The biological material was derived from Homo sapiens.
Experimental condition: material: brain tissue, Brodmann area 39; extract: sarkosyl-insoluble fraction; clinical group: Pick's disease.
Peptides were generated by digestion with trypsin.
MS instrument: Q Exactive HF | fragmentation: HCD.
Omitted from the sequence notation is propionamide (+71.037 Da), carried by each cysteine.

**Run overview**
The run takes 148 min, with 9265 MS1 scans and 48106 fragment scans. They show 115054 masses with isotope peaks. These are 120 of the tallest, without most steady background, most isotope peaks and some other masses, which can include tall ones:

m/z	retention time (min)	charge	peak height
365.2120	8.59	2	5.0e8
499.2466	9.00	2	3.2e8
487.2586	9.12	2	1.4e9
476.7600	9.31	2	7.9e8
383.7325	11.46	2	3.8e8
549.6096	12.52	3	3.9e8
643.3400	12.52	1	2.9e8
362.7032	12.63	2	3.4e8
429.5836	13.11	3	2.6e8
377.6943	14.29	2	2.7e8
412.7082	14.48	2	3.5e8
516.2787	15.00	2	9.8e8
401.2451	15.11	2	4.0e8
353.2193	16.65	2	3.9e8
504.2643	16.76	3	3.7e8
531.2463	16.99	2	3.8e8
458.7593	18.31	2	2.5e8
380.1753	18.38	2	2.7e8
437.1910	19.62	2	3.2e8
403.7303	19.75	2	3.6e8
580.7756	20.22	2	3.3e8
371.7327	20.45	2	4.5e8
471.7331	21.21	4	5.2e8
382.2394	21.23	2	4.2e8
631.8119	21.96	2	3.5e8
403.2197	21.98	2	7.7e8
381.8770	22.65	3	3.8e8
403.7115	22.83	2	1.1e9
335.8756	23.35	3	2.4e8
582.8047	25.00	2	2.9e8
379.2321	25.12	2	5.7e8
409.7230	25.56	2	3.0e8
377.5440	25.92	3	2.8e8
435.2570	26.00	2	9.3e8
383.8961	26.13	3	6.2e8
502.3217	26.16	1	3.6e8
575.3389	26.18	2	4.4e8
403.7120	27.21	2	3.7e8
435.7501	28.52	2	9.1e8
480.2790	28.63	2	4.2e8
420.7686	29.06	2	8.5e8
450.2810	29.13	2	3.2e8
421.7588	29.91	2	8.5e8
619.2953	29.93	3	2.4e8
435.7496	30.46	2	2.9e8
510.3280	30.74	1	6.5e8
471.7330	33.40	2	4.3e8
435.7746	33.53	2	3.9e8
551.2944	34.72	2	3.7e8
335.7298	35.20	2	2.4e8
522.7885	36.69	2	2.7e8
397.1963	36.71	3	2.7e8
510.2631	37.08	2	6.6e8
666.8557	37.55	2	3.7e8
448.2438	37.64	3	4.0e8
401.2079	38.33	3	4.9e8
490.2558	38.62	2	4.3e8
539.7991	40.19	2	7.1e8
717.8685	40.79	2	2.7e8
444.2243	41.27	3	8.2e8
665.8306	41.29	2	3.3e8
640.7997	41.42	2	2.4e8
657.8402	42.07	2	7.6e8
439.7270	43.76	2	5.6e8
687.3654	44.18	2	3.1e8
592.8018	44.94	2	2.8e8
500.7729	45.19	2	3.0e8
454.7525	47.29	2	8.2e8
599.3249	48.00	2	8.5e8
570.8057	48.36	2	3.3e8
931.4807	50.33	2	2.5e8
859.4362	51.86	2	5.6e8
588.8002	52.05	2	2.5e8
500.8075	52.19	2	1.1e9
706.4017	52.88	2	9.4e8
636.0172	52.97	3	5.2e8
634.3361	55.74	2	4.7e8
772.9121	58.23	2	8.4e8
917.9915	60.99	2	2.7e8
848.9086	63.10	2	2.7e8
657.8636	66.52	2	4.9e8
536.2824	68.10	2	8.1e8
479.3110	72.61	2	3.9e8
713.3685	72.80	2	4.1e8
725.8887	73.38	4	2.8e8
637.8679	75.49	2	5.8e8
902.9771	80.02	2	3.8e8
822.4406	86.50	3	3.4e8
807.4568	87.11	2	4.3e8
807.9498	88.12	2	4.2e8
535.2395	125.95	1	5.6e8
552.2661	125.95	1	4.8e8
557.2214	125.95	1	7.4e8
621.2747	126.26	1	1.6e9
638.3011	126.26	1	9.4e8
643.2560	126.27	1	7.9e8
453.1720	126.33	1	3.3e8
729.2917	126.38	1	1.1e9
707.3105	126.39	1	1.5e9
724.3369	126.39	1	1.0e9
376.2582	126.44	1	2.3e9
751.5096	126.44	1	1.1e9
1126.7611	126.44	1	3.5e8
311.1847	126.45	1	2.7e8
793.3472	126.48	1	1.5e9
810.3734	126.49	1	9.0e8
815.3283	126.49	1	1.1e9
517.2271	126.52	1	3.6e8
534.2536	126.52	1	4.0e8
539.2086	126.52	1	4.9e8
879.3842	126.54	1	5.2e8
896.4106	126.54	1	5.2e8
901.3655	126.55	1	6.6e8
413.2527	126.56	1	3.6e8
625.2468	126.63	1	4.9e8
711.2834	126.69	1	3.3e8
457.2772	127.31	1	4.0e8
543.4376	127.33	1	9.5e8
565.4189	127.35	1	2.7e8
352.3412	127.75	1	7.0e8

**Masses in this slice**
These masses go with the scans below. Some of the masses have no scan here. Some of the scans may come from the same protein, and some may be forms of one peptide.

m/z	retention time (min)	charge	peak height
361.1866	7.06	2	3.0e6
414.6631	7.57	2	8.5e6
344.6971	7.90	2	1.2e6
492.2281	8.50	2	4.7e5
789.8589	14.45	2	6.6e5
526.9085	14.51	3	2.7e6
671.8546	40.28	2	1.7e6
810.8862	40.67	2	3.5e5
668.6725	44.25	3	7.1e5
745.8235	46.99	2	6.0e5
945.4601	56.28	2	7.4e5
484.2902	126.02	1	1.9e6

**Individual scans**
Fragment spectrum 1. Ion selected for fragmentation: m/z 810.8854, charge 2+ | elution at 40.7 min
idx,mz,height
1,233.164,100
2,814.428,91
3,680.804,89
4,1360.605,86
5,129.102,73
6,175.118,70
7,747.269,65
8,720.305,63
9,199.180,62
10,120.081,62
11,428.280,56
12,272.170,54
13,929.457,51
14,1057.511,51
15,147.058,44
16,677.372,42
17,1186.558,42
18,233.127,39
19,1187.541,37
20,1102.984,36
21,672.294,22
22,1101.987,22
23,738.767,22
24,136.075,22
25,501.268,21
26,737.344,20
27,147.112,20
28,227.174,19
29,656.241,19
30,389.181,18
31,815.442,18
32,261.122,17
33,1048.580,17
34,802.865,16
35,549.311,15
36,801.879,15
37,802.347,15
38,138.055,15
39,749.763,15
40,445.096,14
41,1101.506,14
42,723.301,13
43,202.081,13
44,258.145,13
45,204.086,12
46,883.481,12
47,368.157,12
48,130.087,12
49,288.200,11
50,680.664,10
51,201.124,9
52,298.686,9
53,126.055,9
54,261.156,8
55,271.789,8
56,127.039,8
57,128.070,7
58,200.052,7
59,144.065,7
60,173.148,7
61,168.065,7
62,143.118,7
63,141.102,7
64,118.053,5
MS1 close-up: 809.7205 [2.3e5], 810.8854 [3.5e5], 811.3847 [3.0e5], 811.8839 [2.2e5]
Ion assignments:
175.118 → y1
288.200 → y2
549.311 → y4
677.372 → y5
814.428 → y6
929.457 → y7
1057.511 → y8
1186.558 → y9
1360.605 → y10
680.804 → y10^2+
737.344 → y11^2+
261.156 → b2
672.294 → y10-NH3^2+
233.164 → a2
801.879 → prec-H2O^2+
120.081 → imm. F
Proposed sequence: FICEQDHQNFLR
ID confidence: 99%
Competing matches: none found
Protein: Heat shock protein 105 kDa (HSPH1, Q92598)

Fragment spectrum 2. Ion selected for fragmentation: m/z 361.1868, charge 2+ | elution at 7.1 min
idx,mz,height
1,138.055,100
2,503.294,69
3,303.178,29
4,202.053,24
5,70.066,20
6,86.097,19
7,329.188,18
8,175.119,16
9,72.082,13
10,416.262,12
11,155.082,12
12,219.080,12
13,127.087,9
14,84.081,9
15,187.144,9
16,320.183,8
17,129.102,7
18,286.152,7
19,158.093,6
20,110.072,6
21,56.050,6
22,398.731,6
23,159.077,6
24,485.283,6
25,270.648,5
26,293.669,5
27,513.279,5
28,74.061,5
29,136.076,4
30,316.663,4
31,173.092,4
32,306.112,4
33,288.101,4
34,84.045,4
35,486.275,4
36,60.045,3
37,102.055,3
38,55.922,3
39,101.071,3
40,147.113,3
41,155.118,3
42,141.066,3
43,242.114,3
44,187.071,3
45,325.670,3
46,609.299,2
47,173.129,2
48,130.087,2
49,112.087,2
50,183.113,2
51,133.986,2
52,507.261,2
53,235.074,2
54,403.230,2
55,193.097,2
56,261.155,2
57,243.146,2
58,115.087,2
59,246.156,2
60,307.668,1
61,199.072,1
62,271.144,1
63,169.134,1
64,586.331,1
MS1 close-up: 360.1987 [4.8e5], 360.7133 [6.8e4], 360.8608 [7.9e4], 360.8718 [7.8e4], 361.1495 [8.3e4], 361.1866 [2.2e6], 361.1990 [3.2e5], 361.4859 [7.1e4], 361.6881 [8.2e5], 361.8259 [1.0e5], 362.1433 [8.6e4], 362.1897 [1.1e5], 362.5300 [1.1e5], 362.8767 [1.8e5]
Ion assignments:
175.119 → y1
246.156 → y2
303.178 → y3
416.262 → y4
503.294 → y5
325.670 → y6^2+
219.080 → b2
306.112 → b3
158.093 → y1-NH3
286.152 → y3-NH3
485.283 → y5-H2O
243.146 → y5-H2O^2+
586.331 → y6-CH4SO
293.669 → y6-CH4SO^2+
316.663 → y6-H2O^2+
155.082 → b2-CH4SO
242.114 → b3-CH4SO
288.101 → b3-H2O
329.188 → prec-CH4SO^2+
60.045 → imm. S
86.097 → imm. L/I
112.087 → imm. R-NH3
Proposed sequence: AM(+15.99)SIGAR
ID confidence: 99%
Competing matches: none found
Protein: Proteasome subunit alpha type-1 (PSMA1, P25786)

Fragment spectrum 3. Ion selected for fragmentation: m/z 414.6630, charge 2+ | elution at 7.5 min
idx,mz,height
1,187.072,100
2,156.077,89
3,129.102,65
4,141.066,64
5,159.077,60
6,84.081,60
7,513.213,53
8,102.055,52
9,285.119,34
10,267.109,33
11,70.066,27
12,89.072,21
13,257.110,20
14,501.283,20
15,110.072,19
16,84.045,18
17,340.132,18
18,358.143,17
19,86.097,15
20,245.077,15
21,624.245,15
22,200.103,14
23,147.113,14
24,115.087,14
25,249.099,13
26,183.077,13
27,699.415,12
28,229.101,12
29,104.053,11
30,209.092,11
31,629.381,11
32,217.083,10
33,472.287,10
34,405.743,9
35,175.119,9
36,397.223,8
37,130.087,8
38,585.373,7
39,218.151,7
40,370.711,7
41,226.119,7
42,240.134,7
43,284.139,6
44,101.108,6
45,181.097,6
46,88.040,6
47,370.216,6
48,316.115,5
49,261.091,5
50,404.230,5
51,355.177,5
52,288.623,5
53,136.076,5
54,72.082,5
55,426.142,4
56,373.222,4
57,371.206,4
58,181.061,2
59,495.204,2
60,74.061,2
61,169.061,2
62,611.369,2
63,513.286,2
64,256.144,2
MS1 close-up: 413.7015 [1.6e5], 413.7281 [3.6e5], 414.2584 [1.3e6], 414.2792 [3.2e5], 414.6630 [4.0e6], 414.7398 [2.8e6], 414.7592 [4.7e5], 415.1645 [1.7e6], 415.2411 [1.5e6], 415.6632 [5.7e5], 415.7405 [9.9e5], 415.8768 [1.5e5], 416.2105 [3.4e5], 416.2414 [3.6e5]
Ion assignments:
156.077 → y1
285.119 → y2
513.213 → y4
257.110 → y4^2+
187.072 → b2
316.115 → b3
267.109 → y2-H2O
495.204 → y4-H2O
624.245 → y5-H2O
169.061 → b2-H2O
159.077 → a2
217.083 → int DE-CO
229.101 → int PM
245.077 → int DE
261.091 → int ME
340.132 → int EPM-H2O
358.143 → int EPM
70.066 → imm. P
84.045 → imm. E-H2O
88.040 → imm. D
102.055 → imm. E
104.053 → imm. M
110.072 → imm. H
Proposed sequence: ADEPMEH
ID confidence: 90%
Competing matches: none found
Protein: Proteasome subunit alpha type-1 (PSMA1, P25786)

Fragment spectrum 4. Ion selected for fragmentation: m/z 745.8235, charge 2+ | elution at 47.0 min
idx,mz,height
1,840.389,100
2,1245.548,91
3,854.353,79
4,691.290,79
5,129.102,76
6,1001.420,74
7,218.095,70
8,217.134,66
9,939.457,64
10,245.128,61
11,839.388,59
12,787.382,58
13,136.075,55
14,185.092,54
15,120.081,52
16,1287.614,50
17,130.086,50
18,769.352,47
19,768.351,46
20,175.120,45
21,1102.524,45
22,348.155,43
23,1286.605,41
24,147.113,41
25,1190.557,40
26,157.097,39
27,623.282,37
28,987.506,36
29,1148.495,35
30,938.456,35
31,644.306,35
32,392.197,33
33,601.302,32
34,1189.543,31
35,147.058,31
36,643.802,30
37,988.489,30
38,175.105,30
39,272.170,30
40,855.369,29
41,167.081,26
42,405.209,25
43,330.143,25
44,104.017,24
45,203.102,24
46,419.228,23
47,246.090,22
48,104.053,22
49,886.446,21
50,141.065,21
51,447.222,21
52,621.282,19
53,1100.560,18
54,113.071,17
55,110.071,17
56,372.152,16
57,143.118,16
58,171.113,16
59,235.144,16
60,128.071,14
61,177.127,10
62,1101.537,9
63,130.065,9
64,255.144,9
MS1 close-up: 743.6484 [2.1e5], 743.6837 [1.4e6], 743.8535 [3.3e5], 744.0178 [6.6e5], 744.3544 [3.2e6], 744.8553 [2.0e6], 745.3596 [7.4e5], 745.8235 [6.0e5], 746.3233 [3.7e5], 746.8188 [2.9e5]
Ion assignments:
175.120 → y1
691.290 → y7
854.353 → y8
1001.420 → y9
1148.495 → y10
1245.548 → y11
623.282 → y11^2+
246.090 → b2
147.058 → a1
218.095 → a2
392.197 → int PFF
120.081 → imm. F
136.075 → imm. Y
Proposed sequence: CAPFFYGGCGGNR
ID confidence: 90%
Competing matches: none found
Protein: Amyloid-beta precursor protein (APP, P05067)

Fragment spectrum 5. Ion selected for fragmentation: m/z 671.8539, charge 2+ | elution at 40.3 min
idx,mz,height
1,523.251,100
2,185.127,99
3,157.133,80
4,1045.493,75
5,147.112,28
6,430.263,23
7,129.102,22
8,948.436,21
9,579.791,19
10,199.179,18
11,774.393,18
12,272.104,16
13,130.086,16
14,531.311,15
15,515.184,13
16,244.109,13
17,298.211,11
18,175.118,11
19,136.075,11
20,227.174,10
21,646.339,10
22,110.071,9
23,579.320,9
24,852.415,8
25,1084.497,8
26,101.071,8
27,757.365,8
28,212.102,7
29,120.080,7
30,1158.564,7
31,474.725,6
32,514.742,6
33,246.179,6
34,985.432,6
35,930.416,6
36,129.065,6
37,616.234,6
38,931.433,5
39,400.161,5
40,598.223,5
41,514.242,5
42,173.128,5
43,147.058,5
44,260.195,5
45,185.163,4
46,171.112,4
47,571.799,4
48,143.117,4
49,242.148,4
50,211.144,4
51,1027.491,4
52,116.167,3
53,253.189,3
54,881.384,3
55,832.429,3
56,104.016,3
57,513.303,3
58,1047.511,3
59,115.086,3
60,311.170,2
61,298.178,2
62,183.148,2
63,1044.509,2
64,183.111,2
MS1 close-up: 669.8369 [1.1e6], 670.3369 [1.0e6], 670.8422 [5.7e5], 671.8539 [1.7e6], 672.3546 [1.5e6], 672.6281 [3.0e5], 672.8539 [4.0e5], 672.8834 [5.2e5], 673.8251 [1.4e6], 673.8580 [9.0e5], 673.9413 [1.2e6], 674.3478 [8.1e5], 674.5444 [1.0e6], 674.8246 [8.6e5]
Ion assignments:
147.112 → y1
246.179 → y2
430.263 → y4
531.311 → y5
646.339 → y6
774.393 → y7
948.436 → y8
474.725 → y8^2+
1045.493 → y9
523.251 → y9^2+
1158.564 → y10
579.791 → y10^2+
185.127 → b2
298.211 → b3
129.102 → y1-H2O
130.086 → y1-NH3
513.303 → y5-H2O
757.365 → y7-NH3
1027.491 → y9-H2O
514.242 → y9-H2O^2+
514.742 → y9-NH3^2+
157.133 → a2
183.148 → int LP-CO
199.179 → int IL-CO
211.144 → int LP
227.174 → int IL
244.109 → int PC-CO
272.104 → int PC
400.161 → int PCQ
616.234 → int PCQDT
101.071 → imm. Q
Proposed sequence: AILPCQDTPSVK
ID confidence: 99%
Competing matches: none found
Protein: Leukotriene A-4 hydrolase (LTA4H, P09960)

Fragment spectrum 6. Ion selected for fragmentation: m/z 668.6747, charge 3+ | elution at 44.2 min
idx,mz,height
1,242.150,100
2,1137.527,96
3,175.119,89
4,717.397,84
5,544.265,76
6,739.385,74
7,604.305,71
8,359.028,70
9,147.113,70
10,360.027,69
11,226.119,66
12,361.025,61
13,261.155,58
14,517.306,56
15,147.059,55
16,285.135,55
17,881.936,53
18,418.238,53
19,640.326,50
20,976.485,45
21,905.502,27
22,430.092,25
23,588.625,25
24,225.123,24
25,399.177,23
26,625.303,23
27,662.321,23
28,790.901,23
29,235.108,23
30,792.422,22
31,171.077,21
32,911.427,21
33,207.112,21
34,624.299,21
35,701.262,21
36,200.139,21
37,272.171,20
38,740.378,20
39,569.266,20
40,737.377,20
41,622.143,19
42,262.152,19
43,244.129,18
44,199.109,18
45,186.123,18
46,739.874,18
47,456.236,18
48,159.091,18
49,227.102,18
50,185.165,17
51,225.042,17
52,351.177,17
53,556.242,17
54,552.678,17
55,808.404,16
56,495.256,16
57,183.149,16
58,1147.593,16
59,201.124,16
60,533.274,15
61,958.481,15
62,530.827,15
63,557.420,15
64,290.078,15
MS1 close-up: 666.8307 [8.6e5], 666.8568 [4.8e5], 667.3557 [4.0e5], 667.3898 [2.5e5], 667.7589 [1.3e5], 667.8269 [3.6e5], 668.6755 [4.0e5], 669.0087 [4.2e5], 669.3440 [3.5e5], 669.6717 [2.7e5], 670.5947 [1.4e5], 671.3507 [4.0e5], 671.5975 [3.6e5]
Ion assignments:
147.113 → y1
261.155 → y2
495.256 → y4
624.299 → y5
737.377 → y6
911.427 → y7
1137.527 → y9
569.266 → y9^2+
739.874 → y12^2+
808.404 → y13^2+
881.936 → y14^2+
242.150 → b2
640.326 → b5
739.385 → b6
790.901 → b13^2+
244.129 → y2-NH3
225.123 → b2-NH3
625.303 → b10-H2O^2+
351.177 → int HNV
399.177 → int FHN
740.378 → y12^2+ isotope
Proposed sequence: LQFHNVKPECLEAYNK
ID confidence: 99%
Competing matches: none found
Protein: Protein NipSnap homolog 2 (NIPSNAP2, O75323)

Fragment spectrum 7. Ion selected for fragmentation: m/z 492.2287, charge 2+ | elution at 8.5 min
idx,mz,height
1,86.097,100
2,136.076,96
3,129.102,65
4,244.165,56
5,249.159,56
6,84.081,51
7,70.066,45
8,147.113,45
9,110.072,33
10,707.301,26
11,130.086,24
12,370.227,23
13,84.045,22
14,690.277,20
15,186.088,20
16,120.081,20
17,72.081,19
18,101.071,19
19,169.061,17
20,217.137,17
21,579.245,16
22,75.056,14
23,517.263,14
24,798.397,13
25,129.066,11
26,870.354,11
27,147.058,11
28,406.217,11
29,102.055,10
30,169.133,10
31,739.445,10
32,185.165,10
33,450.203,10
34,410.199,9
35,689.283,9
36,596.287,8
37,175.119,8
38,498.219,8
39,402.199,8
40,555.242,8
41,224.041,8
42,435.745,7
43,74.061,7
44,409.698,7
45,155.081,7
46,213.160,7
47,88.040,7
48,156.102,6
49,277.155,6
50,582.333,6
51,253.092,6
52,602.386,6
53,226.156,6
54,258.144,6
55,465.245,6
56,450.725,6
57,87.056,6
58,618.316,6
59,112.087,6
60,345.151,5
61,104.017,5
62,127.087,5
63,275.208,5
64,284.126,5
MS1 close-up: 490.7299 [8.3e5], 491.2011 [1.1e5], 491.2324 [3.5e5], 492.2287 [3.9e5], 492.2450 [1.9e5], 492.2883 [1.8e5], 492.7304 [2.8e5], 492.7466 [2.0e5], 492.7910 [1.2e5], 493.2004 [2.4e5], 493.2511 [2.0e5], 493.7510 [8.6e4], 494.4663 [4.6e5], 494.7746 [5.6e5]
Ion assignments:
147.113 → y1
450.203 → y3
579.245 → y4
707.301 → y5
277.155 → b2
129.102 → y1-H2O
130.086 → y1-NH3
258.144 → y2-H2O
690.277 → y5-NH3
345.151 → y5-H2O^2+
249.159 → a2
84.045 → imm. E-H2O
84.081 → imm. K-NH3
86.097 → imm. L/I
101.071 → imm. Q
102.055 → imm. E
136.076 → imm. Y
Proposed sequence: LYQECEK
ID confidence: 99%
Competing matches: none found
Protein: Heat shock protein 105 kDa (HSPH1, Q92598) (or a close relative)

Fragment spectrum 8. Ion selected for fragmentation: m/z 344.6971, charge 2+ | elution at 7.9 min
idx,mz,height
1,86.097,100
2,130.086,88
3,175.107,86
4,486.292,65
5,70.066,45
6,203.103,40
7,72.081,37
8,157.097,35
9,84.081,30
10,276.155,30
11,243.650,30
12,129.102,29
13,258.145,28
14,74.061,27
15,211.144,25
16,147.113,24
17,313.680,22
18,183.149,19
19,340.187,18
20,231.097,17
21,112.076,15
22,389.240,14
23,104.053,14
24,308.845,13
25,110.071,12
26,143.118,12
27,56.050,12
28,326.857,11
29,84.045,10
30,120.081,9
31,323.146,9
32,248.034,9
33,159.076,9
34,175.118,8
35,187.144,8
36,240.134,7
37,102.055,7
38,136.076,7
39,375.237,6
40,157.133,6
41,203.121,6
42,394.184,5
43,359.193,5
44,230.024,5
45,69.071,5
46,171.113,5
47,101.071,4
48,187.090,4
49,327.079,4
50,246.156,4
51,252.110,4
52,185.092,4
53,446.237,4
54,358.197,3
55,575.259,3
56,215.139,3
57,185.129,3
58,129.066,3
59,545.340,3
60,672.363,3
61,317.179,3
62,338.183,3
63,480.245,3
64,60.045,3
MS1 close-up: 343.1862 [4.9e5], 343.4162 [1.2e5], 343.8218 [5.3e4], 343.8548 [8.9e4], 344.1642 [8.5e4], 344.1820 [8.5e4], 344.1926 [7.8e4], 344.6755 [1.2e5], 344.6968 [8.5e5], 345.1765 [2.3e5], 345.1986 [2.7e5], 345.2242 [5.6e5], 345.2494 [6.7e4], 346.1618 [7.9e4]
Ion assignments:
203.103 → y2
185.129 → b2
486.292 → b5
185.092 → y2-H2O
157.133 → a2
60.045 → imm. S
70.066 → imm. P
74.061 → imm. T
86.097 → imm. L/I
Proposed sequence: AITLSSP
ID confidence: 15%
Competing matches: AITISSP (prob. 15%); ALTLSSP (prob. 15%)
Protein: Dyslexia-associated protein KIAA0319-like protein (KIAA0319L, Q8IZA0) (or a close relative), if the peptide is right

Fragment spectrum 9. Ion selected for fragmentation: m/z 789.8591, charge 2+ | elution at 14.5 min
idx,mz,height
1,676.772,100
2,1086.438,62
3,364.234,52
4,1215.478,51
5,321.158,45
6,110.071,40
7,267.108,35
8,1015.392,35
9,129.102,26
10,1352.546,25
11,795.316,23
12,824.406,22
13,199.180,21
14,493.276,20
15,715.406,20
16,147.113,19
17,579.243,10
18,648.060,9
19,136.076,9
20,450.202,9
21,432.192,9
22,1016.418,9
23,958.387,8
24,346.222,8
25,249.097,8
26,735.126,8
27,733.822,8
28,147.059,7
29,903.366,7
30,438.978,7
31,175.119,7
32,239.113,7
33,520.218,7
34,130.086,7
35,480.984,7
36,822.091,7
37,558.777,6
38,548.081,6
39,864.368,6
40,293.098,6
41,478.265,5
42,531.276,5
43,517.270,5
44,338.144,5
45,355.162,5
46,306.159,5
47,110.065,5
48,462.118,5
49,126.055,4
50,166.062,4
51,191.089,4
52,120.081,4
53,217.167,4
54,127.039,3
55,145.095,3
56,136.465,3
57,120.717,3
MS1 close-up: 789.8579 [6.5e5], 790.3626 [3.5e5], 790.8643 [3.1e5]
Ion assignments:
147.113 → y1
321.158 → y2
450.202 → y3
579.243 → y4
795.316 → y6
958.387 → y7
1015.392 → y8
1086.438 → y9
1215.478 → y10
1352.546 → y11
676.772 → y11^2+
364.234 → b3
493.276 → b4
129.102 → y1-H2O
130.086 → y1-NH3
432.192 → y3-H2O
346.222 → b3-H2O
199.180 → a2
239.113 → int HE-CO
249.097 → int HE-H2O
267.108 → int HE
338.144 → int HEA
110.071 → imm. H
136.076 → imm. Y
Proposed sequence: IIHEAGYSEEECK
ID confidence: 99%
Competing matches: none found
Protein: Guanine nucleotide-binding protein G(i) subunit alpha-1 (GNAI1, P63096)

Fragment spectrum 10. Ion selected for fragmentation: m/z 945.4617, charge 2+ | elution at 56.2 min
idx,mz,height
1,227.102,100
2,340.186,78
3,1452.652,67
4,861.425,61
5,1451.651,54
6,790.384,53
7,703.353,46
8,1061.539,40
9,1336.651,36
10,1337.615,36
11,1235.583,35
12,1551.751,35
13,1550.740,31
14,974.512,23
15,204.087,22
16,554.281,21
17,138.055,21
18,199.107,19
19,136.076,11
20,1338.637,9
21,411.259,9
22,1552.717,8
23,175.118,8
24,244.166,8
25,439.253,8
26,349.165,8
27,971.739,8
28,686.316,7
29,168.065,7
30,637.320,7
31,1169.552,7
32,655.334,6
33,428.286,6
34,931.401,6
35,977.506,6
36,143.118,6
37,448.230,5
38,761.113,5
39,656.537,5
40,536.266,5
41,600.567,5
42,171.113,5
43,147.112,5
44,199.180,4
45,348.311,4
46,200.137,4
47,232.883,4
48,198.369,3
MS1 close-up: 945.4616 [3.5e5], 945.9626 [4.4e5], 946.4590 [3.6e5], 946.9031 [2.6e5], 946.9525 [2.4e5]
Ion assignments:
175.118 → y1
349.165 → y2
448.230 → y3
703.353 → y6
790.384 → y7
861.425 → y8
974.512 → y9
1061.539 → y10
1235.583 → y11
1451.651 → y13
1550.740 → y14
227.102 → b2
340.186 → b3
439.253 → b4
554.281 → b5
655.334 → b6
536.266 → b5-H2O
637.320 → b6-H2O
1169.552 → b11-H2O
199.107 → a2
411.259 → a4
1452.652 → y13 isotope
1551.751 → y14 isotope
Proposed sequence: PEIVDTCSLASPASVCR
ID confidence: 99%
Competing matches: none found
Protein: Leukotriene A-4 hydrolase (LTA4H, P09960)

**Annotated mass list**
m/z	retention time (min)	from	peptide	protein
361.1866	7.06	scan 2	AM(+15.99)SIGAR	PSMA1
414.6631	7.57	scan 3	ADEPMEH	PSMA1
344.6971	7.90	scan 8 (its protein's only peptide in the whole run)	AITLSSP (only a guess)	KIAA0319L (or a close relative), if the peptide is right (rests on one peptide)
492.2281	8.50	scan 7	LYQECEK	HSPH1 (or a close relative)
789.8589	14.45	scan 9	IIHEAGYSEEECK	GNAI1
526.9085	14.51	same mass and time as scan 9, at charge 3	IIHEAGYSEEECK	GNAI1
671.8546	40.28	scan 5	AILPCQDTPSVK	LTA4H
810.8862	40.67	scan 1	FICEQDHQNFLR	HSPH1
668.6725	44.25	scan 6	LQFHNVKPECLEAYNK	NIPSNAP2
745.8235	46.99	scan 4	CAPFFYGGCGGNR	APP
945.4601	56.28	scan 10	PEIVDTCSLASPASVCR	LTA4H
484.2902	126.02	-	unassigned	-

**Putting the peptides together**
- Scans 1 and 7: 2 peptides of Heat shock protein 105 kDa (HSPH1, Q92598). These scans cover residues 266-272 and 656-667 of its 858 residues. 1 of the peptides could also come from a close relative.
- Scans 2 and 3: 2 peptides of Proteasome subunit alpha type-1 (PSMA1, P25786). These scans cover residues 158-164 and 257-263 of its 263 residues.
- Scans 5 and 10: 2 peptides of Leukotriene A-4 hydrolase (LTA4H, P09960). These scans cover residues 2-18 and 143-154 of its 611 residues.